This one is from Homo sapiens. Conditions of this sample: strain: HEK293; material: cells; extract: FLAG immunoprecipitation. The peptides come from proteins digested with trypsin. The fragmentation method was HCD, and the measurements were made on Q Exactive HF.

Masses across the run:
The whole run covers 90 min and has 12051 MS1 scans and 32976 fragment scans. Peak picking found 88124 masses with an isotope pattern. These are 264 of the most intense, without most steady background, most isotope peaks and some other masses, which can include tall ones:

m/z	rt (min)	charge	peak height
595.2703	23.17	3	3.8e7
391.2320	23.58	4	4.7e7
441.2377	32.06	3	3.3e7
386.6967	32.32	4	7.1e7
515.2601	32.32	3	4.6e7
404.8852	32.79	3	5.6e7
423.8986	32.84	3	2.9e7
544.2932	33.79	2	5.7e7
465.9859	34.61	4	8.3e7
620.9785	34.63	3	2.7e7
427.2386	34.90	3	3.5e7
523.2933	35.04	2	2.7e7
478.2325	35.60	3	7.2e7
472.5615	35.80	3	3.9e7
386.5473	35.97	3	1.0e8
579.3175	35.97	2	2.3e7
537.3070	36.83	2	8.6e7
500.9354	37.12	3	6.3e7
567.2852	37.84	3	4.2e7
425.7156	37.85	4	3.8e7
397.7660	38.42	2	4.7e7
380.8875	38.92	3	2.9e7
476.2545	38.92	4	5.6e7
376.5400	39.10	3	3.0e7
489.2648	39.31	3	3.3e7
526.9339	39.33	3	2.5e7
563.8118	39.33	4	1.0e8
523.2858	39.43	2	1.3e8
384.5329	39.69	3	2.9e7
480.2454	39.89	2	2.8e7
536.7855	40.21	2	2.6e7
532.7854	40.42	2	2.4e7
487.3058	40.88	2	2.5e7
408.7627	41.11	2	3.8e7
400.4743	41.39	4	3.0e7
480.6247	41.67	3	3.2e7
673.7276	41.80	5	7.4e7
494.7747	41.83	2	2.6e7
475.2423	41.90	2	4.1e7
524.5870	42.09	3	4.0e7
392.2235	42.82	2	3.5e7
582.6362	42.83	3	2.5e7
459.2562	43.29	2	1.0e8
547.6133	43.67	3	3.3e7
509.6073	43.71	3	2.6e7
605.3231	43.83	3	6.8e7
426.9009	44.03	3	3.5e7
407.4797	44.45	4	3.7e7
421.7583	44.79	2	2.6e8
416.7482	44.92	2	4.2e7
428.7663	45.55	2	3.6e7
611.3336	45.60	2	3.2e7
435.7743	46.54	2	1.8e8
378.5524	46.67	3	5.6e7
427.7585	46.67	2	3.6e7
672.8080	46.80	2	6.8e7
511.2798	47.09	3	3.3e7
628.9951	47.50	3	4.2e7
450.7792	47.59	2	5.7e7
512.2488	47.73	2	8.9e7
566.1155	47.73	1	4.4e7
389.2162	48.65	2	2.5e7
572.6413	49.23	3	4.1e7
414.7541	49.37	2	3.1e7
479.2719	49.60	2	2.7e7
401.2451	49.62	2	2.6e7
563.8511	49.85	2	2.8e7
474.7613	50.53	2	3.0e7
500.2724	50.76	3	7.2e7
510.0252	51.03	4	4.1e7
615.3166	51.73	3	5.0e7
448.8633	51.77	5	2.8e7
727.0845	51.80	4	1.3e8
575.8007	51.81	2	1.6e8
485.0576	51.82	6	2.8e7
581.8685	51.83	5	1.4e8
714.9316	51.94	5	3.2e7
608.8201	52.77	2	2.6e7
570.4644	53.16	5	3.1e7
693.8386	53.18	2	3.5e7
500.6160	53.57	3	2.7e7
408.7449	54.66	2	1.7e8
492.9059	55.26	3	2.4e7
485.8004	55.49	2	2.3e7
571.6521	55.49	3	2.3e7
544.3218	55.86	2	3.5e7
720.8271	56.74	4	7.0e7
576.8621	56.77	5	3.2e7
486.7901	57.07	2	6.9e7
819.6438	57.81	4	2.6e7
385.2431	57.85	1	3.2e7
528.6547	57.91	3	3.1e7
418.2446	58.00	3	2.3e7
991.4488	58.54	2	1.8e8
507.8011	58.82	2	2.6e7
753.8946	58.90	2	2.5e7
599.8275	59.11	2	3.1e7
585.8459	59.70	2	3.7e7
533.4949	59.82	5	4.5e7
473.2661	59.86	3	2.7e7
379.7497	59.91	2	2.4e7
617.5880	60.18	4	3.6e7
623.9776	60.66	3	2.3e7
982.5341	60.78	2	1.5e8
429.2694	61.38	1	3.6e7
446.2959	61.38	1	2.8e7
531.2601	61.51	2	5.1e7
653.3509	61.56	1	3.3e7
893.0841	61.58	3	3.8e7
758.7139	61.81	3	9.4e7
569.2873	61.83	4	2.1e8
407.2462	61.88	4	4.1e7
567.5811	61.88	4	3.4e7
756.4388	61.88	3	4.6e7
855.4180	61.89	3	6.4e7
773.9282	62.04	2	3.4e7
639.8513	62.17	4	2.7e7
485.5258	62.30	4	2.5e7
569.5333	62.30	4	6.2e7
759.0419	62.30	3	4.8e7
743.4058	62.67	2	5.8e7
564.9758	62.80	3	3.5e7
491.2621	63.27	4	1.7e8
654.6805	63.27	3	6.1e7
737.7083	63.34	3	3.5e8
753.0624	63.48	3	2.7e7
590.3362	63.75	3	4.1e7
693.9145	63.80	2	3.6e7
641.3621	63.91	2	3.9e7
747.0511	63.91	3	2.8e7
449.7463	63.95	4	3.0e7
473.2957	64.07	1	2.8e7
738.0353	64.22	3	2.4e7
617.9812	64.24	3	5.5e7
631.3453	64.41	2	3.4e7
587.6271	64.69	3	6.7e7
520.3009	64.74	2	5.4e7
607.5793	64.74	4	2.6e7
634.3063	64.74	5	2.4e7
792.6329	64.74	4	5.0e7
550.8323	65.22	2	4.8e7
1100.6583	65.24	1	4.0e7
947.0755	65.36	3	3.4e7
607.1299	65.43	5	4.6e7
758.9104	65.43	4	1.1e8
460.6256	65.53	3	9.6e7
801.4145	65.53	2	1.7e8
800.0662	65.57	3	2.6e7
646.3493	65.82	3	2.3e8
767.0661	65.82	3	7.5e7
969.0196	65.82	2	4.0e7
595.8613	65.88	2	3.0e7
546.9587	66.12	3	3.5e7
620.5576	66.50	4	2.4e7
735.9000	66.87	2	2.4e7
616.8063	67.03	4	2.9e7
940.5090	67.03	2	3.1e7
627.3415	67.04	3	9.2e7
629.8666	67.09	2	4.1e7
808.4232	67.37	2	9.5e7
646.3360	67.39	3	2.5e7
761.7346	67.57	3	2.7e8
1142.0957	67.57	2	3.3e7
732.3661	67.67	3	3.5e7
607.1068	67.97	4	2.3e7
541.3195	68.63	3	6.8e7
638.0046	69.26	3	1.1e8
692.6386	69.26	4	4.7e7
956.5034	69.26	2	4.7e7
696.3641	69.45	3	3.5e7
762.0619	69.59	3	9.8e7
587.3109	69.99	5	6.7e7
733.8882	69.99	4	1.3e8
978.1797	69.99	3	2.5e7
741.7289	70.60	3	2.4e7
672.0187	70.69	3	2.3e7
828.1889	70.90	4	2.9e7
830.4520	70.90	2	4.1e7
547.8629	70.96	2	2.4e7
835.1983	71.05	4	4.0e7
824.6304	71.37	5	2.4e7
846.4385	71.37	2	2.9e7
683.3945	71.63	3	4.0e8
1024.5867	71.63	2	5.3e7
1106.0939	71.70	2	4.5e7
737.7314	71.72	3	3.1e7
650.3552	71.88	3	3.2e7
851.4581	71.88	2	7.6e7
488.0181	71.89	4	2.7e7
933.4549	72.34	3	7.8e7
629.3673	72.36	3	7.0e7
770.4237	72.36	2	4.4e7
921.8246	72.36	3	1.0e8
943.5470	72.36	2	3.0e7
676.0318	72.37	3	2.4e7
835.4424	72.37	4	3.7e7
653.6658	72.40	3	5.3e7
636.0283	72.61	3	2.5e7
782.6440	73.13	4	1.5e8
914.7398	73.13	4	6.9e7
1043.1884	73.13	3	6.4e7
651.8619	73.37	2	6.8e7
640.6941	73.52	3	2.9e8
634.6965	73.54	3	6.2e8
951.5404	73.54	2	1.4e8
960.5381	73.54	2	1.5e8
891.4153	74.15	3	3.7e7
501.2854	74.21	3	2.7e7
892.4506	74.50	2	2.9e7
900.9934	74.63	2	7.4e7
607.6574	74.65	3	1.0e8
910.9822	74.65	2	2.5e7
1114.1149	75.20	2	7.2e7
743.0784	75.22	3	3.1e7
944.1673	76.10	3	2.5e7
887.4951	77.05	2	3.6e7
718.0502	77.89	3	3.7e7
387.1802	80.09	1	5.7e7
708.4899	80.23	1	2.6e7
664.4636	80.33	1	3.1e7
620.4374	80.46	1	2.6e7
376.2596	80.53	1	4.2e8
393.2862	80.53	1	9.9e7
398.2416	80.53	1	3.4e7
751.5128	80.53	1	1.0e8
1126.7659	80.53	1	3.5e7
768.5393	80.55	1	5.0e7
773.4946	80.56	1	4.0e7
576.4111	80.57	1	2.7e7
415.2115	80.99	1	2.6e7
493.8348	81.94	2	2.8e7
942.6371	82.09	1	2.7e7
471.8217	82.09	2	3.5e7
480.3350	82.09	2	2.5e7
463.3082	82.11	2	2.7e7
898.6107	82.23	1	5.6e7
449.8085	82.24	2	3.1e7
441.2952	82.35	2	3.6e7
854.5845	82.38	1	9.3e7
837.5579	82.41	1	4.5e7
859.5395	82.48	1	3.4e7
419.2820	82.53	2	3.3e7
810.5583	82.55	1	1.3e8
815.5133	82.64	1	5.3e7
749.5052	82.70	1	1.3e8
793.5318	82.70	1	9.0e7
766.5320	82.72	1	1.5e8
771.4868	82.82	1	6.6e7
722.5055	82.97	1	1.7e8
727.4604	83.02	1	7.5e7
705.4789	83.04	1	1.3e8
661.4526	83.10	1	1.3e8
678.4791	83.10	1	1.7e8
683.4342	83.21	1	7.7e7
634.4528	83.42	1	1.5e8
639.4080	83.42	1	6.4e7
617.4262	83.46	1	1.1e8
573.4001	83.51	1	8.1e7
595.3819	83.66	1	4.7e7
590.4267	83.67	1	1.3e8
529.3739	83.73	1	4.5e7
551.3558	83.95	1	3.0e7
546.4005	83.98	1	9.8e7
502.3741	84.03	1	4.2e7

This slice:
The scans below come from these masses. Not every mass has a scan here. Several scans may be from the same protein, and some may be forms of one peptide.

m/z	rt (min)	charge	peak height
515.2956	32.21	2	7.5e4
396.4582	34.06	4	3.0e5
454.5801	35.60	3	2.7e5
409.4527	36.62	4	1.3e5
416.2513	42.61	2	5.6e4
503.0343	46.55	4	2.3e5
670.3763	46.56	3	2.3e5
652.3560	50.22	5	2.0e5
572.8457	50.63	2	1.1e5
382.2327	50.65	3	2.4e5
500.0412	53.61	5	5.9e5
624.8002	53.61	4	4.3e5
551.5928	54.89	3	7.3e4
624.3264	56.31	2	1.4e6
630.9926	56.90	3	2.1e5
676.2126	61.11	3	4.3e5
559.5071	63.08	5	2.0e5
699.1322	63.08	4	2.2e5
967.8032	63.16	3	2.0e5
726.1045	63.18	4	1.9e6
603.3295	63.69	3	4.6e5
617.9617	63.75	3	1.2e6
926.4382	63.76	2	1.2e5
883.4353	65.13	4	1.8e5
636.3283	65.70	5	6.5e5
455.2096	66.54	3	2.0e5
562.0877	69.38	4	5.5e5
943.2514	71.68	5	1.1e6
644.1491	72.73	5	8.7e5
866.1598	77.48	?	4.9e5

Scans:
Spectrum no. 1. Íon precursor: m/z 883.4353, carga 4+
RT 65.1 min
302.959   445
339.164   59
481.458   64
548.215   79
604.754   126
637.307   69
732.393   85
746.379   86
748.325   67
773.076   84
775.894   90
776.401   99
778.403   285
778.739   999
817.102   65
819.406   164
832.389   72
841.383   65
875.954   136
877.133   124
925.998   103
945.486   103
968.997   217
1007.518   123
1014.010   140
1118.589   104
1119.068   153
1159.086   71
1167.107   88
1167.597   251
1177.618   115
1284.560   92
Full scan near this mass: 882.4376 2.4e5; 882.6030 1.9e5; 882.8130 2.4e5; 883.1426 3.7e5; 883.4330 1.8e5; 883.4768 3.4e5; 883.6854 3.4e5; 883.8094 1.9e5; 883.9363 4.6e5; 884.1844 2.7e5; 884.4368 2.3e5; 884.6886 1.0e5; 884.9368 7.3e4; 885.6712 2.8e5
Candidate peptides: {"FC[Carbamidomethyl]KYEHDDIVSTVSVLSSGTQAVSGSKDIC[Carbamidomethyl]IK": "high, 90%"}
Marked peaks: {"y9": 1007.518, "y11": 1177.618, "y14++": 732.393, "y15++": 775.894, "y16++": 819.406, "y17++": 875.954, "y19++": 968.997, "b8++": 548.215, "b9++": 604.754, "b12++": 748.325, "b14++": 841.383, "b14-H2O++": 832.389, "y15++ isotope": 776.401}

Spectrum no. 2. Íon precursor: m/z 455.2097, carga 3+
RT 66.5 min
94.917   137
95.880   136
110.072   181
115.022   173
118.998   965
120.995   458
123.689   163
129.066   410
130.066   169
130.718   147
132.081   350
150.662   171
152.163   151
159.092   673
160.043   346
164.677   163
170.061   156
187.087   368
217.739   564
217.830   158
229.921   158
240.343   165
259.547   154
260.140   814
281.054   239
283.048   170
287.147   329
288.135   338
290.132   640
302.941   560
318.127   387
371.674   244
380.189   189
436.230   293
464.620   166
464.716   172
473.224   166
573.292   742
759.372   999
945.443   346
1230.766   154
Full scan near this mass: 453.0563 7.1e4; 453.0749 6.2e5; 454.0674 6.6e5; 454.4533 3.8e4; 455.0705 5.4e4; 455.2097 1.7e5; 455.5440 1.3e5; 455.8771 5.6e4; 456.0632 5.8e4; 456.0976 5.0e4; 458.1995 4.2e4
Candidate peptides: {"TWMWWHNFR": "very high, 99%"}
Marked peaks: {"y3": 436.230, "y4": 573.292, "y4++": 287.147, "y5": 759.372, "y5++": 380.189, "y6": 945.443, "y6++": 473.224, "b2": 288.135, "y5-NH3++": 371.674, "y6-NH3++": 464.716, "a2": 260.140, "internal WM-CO": 290.132, "internal WM": 318.127, "imm(H)": 110.072, "imm(W)": 159.092}

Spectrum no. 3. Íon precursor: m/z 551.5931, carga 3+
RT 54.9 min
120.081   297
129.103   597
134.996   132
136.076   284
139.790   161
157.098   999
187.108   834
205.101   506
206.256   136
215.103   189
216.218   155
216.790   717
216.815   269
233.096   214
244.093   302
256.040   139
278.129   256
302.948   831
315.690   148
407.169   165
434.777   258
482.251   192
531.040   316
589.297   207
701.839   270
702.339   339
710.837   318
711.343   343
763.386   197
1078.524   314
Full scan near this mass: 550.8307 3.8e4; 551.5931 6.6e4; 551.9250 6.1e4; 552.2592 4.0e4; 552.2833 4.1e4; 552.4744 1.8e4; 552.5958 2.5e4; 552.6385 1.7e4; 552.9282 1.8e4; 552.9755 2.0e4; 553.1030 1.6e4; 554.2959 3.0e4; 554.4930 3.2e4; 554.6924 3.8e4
Candidate peptides: {"TMENVDSLDKLECR": "very high, 99%"}
Marked peaks: {"y2": 278.129, "y3": 407.169, "y6": 763.386, "y8++": 482.251, "y9": 1078.524, "y10++": 589.297, "y12++": 710.837, "b2": 233.096, "y12-H2O++": 701.839, "y12-NH3++": 702.339, "a2": 205.101, "y12++ isotope": 711.343}

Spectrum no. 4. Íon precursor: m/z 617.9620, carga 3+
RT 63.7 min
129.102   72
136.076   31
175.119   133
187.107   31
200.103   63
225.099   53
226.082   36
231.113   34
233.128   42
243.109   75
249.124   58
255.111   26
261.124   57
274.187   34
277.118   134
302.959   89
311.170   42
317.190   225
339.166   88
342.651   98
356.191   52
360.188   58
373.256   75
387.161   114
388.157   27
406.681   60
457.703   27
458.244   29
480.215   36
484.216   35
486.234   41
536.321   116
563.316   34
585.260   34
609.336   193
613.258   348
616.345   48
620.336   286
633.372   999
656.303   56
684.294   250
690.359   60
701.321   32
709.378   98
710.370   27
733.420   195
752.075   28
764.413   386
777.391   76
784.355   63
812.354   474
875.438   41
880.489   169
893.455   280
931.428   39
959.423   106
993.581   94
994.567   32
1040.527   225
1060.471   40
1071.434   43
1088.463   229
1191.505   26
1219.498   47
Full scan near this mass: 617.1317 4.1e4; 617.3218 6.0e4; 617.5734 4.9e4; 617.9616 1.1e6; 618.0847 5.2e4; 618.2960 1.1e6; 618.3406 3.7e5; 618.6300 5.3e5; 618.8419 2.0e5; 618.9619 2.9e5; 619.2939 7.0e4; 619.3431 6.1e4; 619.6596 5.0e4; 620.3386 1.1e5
Candidate peptides: {"DRDPEAQFEMPYVVR": "very high, 99%"}
Marked peaks: {"y1": 175.119, "y2": 274.187, "y3": 373.256, "y4": 536.321, "y5": 633.372, "y5++": 317.190, "y6": 764.413, "y7": 893.455, "y8": 1040.527, "b3": 387.161, "b4": 484.216, "b5": 613.258, "b6": 684.294, "b6++": 342.651, "b7": 812.354, "b7++": 406.681, "b8": 959.423, "b8++": 480.215, "b9": 1088.463, "b10": 1219.498, "y5-NH3": 616.345, "y7-H2O": 875.438, "b2-NH3": 255.111, "b9-NH3": 1071.434, "a5": 585.260, "a6": 656.303, "a7": 784.355, "a8": 931.428, "a9": 1060.471, "a10": 1191.505, "internal AQ": 200.103, "internal PY-CO": 233.128, "internal FE-CO": 249.124, "internal PY": 261.124, "internal FE": 277.118, "imm(Y)": 136.076}

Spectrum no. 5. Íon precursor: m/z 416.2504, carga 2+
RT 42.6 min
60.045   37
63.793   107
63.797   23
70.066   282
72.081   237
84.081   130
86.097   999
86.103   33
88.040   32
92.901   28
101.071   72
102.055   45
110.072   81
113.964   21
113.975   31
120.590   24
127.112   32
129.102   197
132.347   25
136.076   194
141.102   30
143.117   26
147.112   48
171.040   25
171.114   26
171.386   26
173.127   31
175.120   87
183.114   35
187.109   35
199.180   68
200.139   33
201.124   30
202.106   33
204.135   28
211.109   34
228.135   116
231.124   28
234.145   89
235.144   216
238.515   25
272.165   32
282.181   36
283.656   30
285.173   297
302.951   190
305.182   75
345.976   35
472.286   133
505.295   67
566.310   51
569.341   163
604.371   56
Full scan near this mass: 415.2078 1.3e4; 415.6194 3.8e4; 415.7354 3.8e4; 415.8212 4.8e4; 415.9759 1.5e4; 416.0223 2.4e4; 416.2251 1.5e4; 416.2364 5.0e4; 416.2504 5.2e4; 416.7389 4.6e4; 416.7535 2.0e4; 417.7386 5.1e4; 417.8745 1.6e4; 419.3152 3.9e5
Candidate peptides: {"LNVSLASK": "very high, 98%"}
Marked peaks: {"y1": 147.112, "y2": 234.145, "y3": 305.182, "y5": 505.295, "y6": 604.371, "b2": 228.135, "y1-H2O": 129.102, "y4-NH3++": 201.124, "b2-NH3": 211.109, "a2": 200.139, "imm(S)": 60.045, "imm(V)": 72.081, "imm(K-NH3)": 84.081, "imm(L/I)": 86.097}

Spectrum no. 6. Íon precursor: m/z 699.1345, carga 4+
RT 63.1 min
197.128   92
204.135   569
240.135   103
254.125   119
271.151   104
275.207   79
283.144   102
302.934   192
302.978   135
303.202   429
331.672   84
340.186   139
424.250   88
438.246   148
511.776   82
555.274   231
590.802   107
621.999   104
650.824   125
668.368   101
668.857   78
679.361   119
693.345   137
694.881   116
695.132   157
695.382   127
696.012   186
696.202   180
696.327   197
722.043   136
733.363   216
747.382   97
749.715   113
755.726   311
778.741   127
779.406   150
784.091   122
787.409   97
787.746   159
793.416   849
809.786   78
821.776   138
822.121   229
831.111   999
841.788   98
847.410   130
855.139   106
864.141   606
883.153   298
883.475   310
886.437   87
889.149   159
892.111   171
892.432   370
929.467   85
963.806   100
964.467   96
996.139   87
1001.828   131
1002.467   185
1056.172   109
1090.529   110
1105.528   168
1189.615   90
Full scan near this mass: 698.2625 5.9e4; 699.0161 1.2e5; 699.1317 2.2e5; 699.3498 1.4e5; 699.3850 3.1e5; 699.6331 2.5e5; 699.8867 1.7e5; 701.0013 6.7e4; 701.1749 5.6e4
Candidate peptides: {"NRPGPQTRSDLLLSGRDWNTLIVGK": "high, 90%"}
Marked peaks: {"y2": 204.135, "y3": 303.202, "y23+++": 841.788, "b2": 271.151, "b10++": 555.274, "b12++": 668.368, "b17+++": 621.999, "b19+++": 722.043, "b20+++": 755.726, "b21++": 1189.615, "b21+++": 793.416, "b22+++": 831.111, "b23+++": 864.141, "b24+++": 883.153, "b2-NH3": 254.125, "b7-H2O": 733.363, "precursor-NH3++++": 694.881, "precursor-NH3++++ isotope": 695.132, "precursor-NH3++++ 2nd isotope": 695.382}

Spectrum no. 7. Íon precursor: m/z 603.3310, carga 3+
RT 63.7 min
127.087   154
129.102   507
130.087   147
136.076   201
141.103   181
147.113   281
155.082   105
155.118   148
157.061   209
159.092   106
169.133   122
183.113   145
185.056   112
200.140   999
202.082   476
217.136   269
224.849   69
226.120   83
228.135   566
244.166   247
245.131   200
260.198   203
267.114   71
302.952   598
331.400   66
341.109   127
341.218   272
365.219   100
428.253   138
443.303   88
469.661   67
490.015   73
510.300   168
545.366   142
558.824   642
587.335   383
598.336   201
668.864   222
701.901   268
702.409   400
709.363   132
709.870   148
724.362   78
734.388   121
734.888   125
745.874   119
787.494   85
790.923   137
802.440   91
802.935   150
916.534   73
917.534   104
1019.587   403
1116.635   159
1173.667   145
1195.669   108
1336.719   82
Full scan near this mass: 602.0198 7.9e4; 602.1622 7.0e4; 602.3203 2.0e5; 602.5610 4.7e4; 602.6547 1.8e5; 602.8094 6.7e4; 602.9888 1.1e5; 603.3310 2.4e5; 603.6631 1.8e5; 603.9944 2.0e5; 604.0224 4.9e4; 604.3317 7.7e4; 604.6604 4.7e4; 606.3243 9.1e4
Candidate peptides: {"NILMYGPPGTGKTLFAK": "very high, 99%"}
Marked peaks: {"y1": 147.113, "y3": 365.219, "y3++": 183.113, "y10": 1019.587, "y10++": 510.300, "y11": 1116.635, "y11++": 558.824, "y12": 1173.667, "y12++": 587.335, "y13": 1336.719, "y13++": 668.864, "y14++": 734.388, "y15++": 790.923, "b2": 228.135, "b3": 341.218, "y1-H2O": 129.102, "y1-NH3": 130.087, "a2": 200.140, "internal GP-CO": 127.087, "internal GP": 155.082, "internal LM-CO": 217.136, "internal LM": 245.131, "imm(Y)": 136.076, "y14++ isotope": 734.888}

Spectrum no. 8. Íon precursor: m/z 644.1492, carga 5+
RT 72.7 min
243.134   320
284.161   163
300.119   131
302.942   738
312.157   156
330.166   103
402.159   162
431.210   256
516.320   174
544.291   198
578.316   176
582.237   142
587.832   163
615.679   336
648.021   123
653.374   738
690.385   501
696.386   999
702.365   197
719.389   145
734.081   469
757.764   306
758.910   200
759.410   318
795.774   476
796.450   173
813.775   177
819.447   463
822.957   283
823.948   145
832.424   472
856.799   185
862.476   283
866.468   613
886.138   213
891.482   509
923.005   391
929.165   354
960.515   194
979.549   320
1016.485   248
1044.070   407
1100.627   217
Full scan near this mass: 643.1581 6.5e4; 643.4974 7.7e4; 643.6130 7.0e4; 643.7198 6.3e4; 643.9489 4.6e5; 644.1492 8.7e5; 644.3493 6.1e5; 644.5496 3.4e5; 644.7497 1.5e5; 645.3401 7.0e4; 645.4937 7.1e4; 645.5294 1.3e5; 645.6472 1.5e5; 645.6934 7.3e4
Candidate peptides: unidentified

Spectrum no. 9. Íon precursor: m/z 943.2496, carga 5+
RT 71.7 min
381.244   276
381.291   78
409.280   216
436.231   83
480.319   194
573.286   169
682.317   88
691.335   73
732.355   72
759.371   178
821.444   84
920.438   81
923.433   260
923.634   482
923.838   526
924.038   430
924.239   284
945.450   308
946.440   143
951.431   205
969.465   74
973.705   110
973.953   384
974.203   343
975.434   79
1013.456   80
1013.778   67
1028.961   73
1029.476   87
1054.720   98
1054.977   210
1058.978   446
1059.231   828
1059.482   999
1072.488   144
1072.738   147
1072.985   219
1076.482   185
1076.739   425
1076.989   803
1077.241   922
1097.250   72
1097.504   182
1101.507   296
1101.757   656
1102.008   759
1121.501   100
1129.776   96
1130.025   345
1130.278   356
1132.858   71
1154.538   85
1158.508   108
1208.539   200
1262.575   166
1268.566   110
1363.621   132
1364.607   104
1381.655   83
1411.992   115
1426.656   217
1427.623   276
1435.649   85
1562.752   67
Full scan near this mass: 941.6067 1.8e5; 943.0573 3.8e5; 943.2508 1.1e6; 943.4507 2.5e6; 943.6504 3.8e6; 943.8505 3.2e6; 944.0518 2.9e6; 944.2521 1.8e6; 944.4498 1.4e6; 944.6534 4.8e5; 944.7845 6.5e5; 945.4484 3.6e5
Relative to scan 2, this peptide measures about 3348.60 Da heavier. The peaks in common include that scan's y3, y4, y5 and y6.
Candidate peptides: {"VPLVAPEDLRDDIIENAPTTHTEEYSGEEKTWMWWHNFR": "high, 90%"}
Marked peaks: {"y3": 436.231, "y4": 573.286, "y5": 759.371, "y6": 945.450, "y7": 1076.482, "y8": 1262.575, "y9": 1363.621, "y9++": 682.317, "y15++": 1028.961, "y18++": 1208.539, "y22++": 1426.656, "y22+++": 951.431, "y38^5": 923.433, "b4": 409.280, "b5": 480.319, "b8": 821.444, "b26+++": 969.465, "y7-NH3": 1059.482, "y19-NH3++": 1268.566, "y38^5 isotope": 923.634, "y38^5 2nd isotope": 923.838, "y38^5 3rd isotope": 924.038}

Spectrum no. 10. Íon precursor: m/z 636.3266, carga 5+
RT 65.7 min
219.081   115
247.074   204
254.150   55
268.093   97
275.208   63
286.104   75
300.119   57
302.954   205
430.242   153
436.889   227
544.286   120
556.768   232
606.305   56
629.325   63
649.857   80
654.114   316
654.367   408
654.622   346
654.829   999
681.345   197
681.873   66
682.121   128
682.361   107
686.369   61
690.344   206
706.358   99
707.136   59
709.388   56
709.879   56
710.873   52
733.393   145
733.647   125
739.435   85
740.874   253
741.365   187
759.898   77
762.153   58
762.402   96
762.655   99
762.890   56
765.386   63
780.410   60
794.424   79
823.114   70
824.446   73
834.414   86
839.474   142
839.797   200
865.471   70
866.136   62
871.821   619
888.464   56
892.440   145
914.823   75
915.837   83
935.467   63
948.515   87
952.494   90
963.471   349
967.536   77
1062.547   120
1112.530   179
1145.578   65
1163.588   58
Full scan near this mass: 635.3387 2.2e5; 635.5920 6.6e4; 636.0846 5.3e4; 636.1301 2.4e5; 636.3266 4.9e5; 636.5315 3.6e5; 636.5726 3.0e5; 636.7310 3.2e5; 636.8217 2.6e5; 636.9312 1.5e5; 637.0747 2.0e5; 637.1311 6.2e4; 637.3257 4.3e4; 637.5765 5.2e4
Candidate peptides: {"KVWYEWAVTAPVC[Carbamidomethyl]SAIHNPTGRSYTIGL via the M+1 peak": "low, 60%"}
Marked peaks: {"y9": 967.536, "y22+++": 762.402, "b5": 706.358, "b6": 892.440, "b7": 963.471, "b8": 1062.547, "b9": 1163.588, "b9-H2O": 1145.578}

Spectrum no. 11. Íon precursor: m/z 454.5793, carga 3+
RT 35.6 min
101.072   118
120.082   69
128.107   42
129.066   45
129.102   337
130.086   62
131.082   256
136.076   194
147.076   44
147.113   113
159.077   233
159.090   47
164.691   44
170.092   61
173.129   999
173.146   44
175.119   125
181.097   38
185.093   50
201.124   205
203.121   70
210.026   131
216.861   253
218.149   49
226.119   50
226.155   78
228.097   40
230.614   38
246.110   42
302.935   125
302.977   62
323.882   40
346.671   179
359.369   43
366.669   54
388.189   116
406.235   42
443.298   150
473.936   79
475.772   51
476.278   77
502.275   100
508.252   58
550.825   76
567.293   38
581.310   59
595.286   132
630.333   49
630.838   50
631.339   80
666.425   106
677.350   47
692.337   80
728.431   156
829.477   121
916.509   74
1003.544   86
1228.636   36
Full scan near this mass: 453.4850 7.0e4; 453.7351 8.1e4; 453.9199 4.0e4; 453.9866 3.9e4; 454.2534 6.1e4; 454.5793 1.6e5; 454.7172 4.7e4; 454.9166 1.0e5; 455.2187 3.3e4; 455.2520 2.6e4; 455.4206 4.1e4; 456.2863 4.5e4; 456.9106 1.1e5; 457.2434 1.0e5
Candidate peptides: {"TVSASSTGDLPKAK": "very high, 99%"}
Marked peaks: {"y1": 147.113, "y2": 218.149, "y4": 443.298, "y7": 728.431, "y8": 829.477, "y9": 916.509, "y10": 1003.544, "y10++": 502.275, "y12++": 581.310, "y13++": 630.838, "b2": 201.124, "y1-H2O": 129.102, "y1-NH3": 130.086, "y8-H2O++": 406.235, "a2": 173.129, "internal SAS-H2O": 228.097, "internal SAS": 246.110}

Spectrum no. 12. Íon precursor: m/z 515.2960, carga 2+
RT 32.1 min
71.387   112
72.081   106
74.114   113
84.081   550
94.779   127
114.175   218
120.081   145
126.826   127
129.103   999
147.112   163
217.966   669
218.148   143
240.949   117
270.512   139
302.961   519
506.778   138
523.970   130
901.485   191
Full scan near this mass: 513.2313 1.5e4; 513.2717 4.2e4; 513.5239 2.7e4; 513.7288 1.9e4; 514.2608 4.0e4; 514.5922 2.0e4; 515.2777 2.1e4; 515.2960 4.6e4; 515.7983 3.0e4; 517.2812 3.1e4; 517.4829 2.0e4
Candidate peptides: {"KWQQLQAK": "high, 85%"}
Marked peaks: {"y1": 147.112, "y2": 218.148, "y7": 901.485, "y1-H2O": 129.103, "precursor-NH3++": 506.778, "imm(K-NH3)": 84.081}

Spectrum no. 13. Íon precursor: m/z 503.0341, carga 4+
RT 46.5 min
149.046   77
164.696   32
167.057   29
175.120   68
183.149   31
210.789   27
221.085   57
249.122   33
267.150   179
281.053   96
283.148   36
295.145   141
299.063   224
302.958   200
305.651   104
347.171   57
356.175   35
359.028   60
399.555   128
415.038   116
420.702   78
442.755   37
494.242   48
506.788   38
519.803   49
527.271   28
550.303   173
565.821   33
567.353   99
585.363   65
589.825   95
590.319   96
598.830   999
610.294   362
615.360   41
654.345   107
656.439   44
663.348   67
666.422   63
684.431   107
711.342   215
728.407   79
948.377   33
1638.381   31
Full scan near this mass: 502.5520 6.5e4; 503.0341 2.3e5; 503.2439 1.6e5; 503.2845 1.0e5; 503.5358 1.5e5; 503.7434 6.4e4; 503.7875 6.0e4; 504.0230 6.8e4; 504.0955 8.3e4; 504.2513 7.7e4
Candidate peptides: {"KIEITVEPSQRPGTAINR": "high, 90%"}
Marked peaks: {"y1": 175.120, "y7": 728.407, "y8++": 442.755, "y9++": 506.788, "y10++": 550.303, "y11++": 598.830, "y11+++": 399.555, "y12++": 663.348, "b5": 585.363, "b6": 684.431, "y11-H2O++": 589.825, "y11-NH3++": 590.319, "y12-H2O++": 654.345, "b5-H2O": 567.353, "b6-H2O": 666.422, "a6": 656.439}

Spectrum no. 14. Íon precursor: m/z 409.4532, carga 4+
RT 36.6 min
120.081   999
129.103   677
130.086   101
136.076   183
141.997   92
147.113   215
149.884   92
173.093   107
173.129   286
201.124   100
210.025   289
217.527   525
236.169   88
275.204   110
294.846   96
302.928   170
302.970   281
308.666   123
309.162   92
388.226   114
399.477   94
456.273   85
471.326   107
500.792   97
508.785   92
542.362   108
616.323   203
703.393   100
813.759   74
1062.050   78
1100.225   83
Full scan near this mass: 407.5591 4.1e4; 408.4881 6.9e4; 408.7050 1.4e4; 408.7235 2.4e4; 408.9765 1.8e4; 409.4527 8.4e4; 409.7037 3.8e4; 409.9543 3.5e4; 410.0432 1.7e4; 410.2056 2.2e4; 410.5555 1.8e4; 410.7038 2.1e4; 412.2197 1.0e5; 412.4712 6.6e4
Candidate peptides: none found

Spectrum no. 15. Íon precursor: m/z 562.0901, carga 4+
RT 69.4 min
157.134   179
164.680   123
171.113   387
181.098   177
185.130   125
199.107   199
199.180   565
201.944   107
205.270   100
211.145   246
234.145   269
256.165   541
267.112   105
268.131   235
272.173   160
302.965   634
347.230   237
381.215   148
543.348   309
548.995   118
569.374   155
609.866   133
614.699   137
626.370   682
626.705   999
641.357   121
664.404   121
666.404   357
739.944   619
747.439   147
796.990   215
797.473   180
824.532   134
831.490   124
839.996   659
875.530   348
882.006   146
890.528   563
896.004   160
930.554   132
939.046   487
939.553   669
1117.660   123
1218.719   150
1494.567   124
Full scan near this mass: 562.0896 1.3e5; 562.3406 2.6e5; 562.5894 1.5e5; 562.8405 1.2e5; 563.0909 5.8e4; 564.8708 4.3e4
Candidate peptides: {"AAILPTSIFLTNKKGFPVLSK": "very high, 99%"}
Marked peaks: {"y2": 234.145, "y3": 347.230, "y5": 543.348, "y7": 747.439, "y8": 875.530, "y10": 1117.660, "y11": 1218.719, "y11++": 609.866, "y12++": 666.404, "y13++": 739.944, "y15++": 839.996, "y16++": 890.528, "y17++": 939.046, "y17+++": 626.370, "b3": 256.165, "y15-NH3++": 831.490, "y16-NH3++": 882.006, "internal AI-CO": 157.134, "internal PT-CO": 171.113, "internal PT-H2O": 181.098, "internal AI": 185.130, "internal PT": 199.107, "internal LP": 211.145, "y17+++ isotope": 626.705, "y17++ isotope": 939.553}

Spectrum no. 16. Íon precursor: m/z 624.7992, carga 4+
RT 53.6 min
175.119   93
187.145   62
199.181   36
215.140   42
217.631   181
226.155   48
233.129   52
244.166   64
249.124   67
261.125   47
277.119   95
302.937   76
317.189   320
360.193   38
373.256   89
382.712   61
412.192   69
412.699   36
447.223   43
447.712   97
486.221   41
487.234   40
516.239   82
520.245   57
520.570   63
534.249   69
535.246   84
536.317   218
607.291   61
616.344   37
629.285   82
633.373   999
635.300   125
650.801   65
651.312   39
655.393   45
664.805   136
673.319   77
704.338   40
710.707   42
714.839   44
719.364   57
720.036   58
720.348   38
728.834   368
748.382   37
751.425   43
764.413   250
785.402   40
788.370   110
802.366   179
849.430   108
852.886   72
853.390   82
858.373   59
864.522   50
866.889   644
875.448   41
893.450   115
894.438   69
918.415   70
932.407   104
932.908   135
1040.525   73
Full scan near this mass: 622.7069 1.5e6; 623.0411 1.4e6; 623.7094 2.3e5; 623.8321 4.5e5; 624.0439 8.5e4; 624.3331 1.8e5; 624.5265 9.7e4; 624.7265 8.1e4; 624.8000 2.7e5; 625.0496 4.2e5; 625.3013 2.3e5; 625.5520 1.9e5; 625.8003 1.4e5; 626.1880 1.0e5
Relative to scan 4, the neutral mass is about 644.30 Da heavier. The peaks in common include scan 4's y1, y3, y4, y5, y5++, y6, y7 and y8. Shifted by that mass, divided by the ion's charge: that scan's b6++ to 664.805 (b11++ here), b7++ to 728.834 (b12++ here), b8++ to 802.366 (b13++ here).
Candidate peptides: {"AC[Carbamidomethyl]REKDRDPEAQFEMPYVVR": "very high, 99%"}
Marked peaks: {"y1": 175.119, "y3": 373.256, "y4": 536.317, "y5": 633.373, "y5++": 317.189, "y6": 764.413, "y6++": 382.712, "y7": 893.450, "y8": 1040.525, "b8++": 516.239, "b10++": 629.285, "b11++": 664.805, "b12++": 728.834, "b12+++": 486.221, "b13++": 802.366, "b13+++": 535.246, "b14++": 866.889, "b15++": 932.407, "y5-NH3": 616.344, "y7-H2O": 875.448, "b14-NH3++": 858.373, "internal PY-CO": 233.129, "internal FE-CO": 249.124, "internal PY": 261.125, "internal FE": 277.119, "internal PYV": 360.193, "b15++ isotope": 932.908}

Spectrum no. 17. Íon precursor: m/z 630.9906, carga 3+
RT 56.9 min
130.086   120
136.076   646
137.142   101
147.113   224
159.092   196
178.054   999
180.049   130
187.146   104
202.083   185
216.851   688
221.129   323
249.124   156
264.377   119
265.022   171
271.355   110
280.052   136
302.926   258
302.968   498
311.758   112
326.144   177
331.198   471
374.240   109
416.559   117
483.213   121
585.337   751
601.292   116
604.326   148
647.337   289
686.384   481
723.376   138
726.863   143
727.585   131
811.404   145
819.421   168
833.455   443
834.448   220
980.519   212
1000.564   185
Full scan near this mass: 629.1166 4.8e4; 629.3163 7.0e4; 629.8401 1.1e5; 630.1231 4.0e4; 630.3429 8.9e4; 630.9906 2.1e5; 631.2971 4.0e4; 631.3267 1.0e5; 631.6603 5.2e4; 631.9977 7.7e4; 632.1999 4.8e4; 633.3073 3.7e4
Candidate peptides: {"STKTGTAYTFFTPNNIK": "very high, 99%"}
Marked peaks: {"y1": 147.113, "y3": 374.240, "y5": 585.337, "y6": 686.384, "y7": 833.455, "y8": 980.519, "b3++": 159.092, "b7": 647.337, "y1-NH3": 130.086, "internal PNN": 326.144, "internal TKT": 331.198, "imm(Y)": 136.076}

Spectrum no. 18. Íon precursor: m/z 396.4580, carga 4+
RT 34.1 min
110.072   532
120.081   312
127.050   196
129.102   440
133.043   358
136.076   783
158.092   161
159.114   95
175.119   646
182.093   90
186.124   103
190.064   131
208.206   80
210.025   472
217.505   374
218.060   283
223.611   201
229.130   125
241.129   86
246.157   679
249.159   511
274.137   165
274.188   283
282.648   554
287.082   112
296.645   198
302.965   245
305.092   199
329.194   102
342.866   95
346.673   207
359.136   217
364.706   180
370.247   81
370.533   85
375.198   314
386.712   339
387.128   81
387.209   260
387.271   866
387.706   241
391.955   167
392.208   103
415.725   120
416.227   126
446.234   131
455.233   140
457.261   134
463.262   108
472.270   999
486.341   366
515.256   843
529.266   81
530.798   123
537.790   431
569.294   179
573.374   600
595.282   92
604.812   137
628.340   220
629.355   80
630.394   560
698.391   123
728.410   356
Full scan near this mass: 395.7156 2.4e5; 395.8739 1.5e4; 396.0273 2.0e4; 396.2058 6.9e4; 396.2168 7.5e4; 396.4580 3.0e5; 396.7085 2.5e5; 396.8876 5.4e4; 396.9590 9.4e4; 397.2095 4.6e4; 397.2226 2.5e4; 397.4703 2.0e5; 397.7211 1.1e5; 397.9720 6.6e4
Candidate peptides: {"HKNEMLRVEAEAR": "very high, 99%"}
Marked peaks: {"y1": 175.119, "y2": 246.157, "y3": 375.198, "y4": 446.234, "y7++": 415.725, "y8++": 472.270, "y9++": 537.790, "b7++": 455.233, "b9++": 569.294, "b10++": 604.812, "y1-NH3": 158.092, "y2-NH3": 229.130, "y8-H2O++": 463.262, "b3-NH3++": 182.093, "precursor-H2O++++": 391.955, "imm(H)": 110.072, "precursor-H2O++++ isotope": 392.208, "y7++ isotope": 416.227}
Likely co-fragmented peptide: C[Carbamidomethyl]GSVLVR [z=2] - b2 218.060, y2 274.188, b3 305.092, y3 387.271, y4 486.341, y5 573.374, y6 630.394

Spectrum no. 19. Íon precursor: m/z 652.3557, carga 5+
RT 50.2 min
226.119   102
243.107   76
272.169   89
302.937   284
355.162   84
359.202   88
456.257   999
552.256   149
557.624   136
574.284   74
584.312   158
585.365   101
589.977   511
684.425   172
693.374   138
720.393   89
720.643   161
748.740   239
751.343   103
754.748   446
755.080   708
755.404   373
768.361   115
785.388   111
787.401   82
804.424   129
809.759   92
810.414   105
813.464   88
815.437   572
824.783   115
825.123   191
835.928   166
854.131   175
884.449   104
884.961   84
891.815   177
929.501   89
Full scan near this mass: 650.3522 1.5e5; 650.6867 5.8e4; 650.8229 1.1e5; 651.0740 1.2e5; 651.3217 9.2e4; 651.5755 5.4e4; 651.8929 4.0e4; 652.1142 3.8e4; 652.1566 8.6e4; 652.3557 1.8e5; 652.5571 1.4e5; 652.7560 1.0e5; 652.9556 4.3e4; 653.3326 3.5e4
Candidate peptides: {"KIEITVEPSQRPGTAINRSPSPISNQPSPR via the M+1 peak": "high, 90%"}
Marked peaks: {"y2": 272.169, "y3": 359.202, "y4": 456.257, "y5": 584.312, "y7": 785.388, "y23+++": 815.437, "b5": 585.365, "b6": 684.425, "b7": 813.464, "b19+++": 693.374, "b21+++": 754.748, "b23+++": 824.783, "b25+++": 891.815, "y7-NH3": 768.361, "internal QP": 226.119, "internal NQ": 243.107, "b21+++ isotope": 755.080, "b23+++ isotope": 825.123}

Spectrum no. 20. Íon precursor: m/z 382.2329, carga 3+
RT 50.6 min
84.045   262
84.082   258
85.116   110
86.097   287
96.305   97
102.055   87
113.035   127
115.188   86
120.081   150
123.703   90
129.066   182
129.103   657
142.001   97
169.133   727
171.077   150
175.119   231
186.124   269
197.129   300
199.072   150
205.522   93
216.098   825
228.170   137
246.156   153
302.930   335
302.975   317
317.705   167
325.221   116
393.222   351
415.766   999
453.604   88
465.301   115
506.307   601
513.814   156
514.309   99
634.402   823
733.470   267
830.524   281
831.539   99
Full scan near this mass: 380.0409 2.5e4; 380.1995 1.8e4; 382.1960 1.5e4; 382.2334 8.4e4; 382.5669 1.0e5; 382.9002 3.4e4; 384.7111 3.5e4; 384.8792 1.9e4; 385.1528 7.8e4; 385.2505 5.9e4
Candidate peptides: {"TNVPVKLFAR": "very high, 99%"}
Marked peaks: {"y1": 175.119, "y2": 246.156, "y3": 393.222, "y4": 506.307, "y5": 634.402, "y5++": 317.705, "y6": 733.470, "y7": 830.524, "y7++": 415.766, "y8++": 465.301, "b2": 216.098, "y9-NH3++": 513.814, "b2-NH3": 199.072, "internal VP-CO": 169.133, "internal VP": 197.129, "internal VK": 228.170, "internal PVK": 325.221, "imm(K-NH3)": 84.082, "imm(L/I)": 86.097, "imm(F)": 120.081}

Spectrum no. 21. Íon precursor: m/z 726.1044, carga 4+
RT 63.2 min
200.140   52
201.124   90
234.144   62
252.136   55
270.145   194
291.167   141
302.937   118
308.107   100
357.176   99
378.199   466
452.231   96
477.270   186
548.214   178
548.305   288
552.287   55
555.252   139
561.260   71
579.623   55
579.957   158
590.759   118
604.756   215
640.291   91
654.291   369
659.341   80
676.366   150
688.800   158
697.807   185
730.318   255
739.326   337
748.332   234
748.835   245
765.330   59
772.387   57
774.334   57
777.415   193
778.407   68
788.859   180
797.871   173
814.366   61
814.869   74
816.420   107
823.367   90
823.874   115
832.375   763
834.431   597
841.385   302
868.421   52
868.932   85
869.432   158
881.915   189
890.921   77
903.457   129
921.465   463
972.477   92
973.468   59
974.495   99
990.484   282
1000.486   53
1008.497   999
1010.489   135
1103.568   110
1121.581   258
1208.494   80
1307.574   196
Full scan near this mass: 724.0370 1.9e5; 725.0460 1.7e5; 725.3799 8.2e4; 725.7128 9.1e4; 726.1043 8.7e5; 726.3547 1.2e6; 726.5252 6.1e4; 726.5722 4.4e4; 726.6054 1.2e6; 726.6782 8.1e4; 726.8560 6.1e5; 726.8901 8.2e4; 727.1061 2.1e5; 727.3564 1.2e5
Against scan 1, this peptide measures about 629.32 Da lighter. Recurring here: scan 1's b8++, b9++, b12++ and b14++. Moved by the same mass: that scan's y9 to 378.199 (y4 here), y11 to 548.305 (y6 here).
Candidate peptides: {"FC[Carbamidomethyl]KYEHDDIVSTVSVLSSGTQAVSGSK": "very high, 99%"}
Marked peaks: {"y2": 234.144, "y3": 291.167, "y4": 378.199, "y5": 477.270, "y6": 548.305, "y7": 676.366, "y8": 777.415, "y9": 834.431, "y10": 921.465, "y11": 1008.497, "y12": 1121.581, "b2": 308.107, "b8++": 548.214, "b9++": 604.756, "b10": 1307.574, "b10++": 654.291, "b11++": 697.807, "b12++": 748.332, "b13++": 797.871, "b14++": 841.385, "b14+++": 561.260, "b15++": 890.921, "y7-NH3": 659.341, "y9-H2O": 816.420, "y10-H2O": 903.457, "y10-H2O++": 452.231, "y11-H2O": 990.484, "y12-H2O": 1103.568, "y12-H2O++": 552.287, "b11-H2O++": 688.800, "b12-H2O++": 739.326, "b13-H2O++": 788.859, "b14-H2O++": 832.375, "b15-H2O++": 881.915, "internal TV": 201.124, "b12++ isotope": 748.835}

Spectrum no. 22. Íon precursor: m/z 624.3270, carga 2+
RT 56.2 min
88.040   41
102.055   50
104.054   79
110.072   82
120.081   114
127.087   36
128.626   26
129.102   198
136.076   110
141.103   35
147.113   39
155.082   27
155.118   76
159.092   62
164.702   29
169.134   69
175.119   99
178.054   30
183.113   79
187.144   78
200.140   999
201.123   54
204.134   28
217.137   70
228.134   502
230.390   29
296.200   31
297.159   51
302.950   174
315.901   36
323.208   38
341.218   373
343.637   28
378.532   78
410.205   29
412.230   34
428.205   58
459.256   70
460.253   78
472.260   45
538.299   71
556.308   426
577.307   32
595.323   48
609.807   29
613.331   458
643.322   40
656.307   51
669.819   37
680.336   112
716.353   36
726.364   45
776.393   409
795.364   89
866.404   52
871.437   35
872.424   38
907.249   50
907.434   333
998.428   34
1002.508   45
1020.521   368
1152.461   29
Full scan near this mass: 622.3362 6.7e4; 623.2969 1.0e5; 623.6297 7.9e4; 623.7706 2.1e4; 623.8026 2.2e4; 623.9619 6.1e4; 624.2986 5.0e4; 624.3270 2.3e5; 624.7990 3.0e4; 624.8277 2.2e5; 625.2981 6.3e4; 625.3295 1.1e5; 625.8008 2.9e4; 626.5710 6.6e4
Relative to scan 7, this peptide measures about 560.33 Da lighter. Shared peaks include scan 7's b2, b3 and y1. Moved by the same mass: that scan's y10 to 459.256 (y5 here), y11 to 556.308 (y6 here), y12 to 613.331 (y7 here), y13 to 776.393 (y8 here).
Candidate peptides: {"NILMYGPPGTGK": "very high, 99%"}
Marked peaks: {"y1": 147.113, "y2": 204.134, "y5": 459.256, "y6": 556.308, "y7": 613.331, "y8": 776.393, "y9": 907.434, "y10": 1020.521, "b2": 228.134, "b3": 341.218, "b4": 472.260, "y1-H2O": 129.102, "y6-H2O": 538.299, "y7-H2O": 595.323, "y10-H2O": 1002.508, "b3-H2O": 323.208, "a2": 200.140, "internal GP-CO": 127.087, "internal GP": 155.082, "internal PPGTG": 410.205, "imm(M)": 104.054, "imm(Y)": 136.076}

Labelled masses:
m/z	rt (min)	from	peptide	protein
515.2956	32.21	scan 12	KWQQLQAK	PRPF8
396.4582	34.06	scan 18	HKNEMLRVEAEAR	ATAD3A
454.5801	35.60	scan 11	TVSASSTGDLPKAK	SRPK2
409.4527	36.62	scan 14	no label	-
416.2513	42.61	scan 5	LNVSLASK	SGO2
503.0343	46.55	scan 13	KIEITVEPSQRPGTAINR	TAB3
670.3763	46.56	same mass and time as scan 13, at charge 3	KIEITVEPSQRPGTAINR	TAB3
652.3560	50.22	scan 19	KIEITVEPSQRPGTAINRSPSPISNQPSPR via the M+1 peak	TAB3
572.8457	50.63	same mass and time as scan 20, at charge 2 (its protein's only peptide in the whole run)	TNVPVKLFAR	RALY (rests on one peptide)
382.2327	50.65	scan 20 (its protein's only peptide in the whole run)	TNVPVKLFAR	RALY (rests on one peptide)
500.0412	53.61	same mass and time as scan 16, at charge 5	AC[Carbamidomethyl]REKDRDPEAQFEMPYVVR	PRMT5
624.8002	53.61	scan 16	AC[Carbamidomethyl]REKDRDPEAQFEMPYVVR	PRMT5
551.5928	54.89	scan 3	TMENVDSLDKLECR	SIN3A
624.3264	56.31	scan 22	NILMYGPPGTGK	ATAD3A
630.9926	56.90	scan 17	STKTGTAYTFFTPNNIK	DDX5
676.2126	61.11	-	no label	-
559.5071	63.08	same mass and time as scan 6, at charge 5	NRPGPQTRSDLLLSGRDWNTLIVGK	PRMT5
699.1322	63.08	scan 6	NRPGPQTRSDLLLSGRDWNTLIVGK	PRMT5
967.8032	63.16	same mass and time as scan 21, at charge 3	FC[Carbamidomethyl]KYEHDDIVSTVSVLSSGTQAVSGSK	WDR77
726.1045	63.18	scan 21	FC[Carbamidomethyl]KYEHDDIVSTVSVLSSGTQAVSGSK	WDR77
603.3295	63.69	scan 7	NILMYGPPGTGKTLFAK	ATAD3A
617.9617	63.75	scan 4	DRDPEAQFEMPYVVR	PRMT5
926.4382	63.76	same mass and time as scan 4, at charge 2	DRDPEAQFEMPYVVR	PRMT5
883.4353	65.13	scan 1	FC[Carbamidomethyl]KYEHDDIVSTVSVLSSGTQAVSGSKDIC[Carbamidomethyl]IK	WDR77
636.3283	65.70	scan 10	KVWYEWAVTAPVC[Carbamidomethyl]SAIHNPTGRSYTIGL via the M+1 peak (uncertain)	PRMT5, if the peptide is right
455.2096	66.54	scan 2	TWMWWHNFR	PRMT5
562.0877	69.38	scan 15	AAILPTSIFLTNKKGFPVLSK	PRMT5
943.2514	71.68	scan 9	VPLVAPEDLRDDIIENAPTTHTEEYSGEEKTWMWWHNFR	PRMT5
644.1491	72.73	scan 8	no label	-
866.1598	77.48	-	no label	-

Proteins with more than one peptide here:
- Scans 1 and 21: 2 peptides of Methylosome protein WDR77 (WDR77, Q9BQA1). These scans cover residues 119-150 of its 342 residues.
- Scans 2, 4, 6, 9, 15 and 16: 6 peptides of Protein arginine N-methyltransferase 5 (PRMT5, O14744). These scans cover residues 61-85, 155-193, 228-248 and 486-505 of its 637 residues. Scan 10 may belong here too.
- Scans 7, 18 and 22: 3 peptides of ATPase family AAA domain-containing protein 3A (ATAD3A, Q9NVI7). These scans cover residues 182-194 and 347-363 of its 586 residues.
- Scans 13 and 19: 2 peptides of TGF-beta-activated kinase 1 and MAP3K7-binding protein 3 (TAB3, Q8N5C8). These scans cover residues 365-394 of its 712 residues.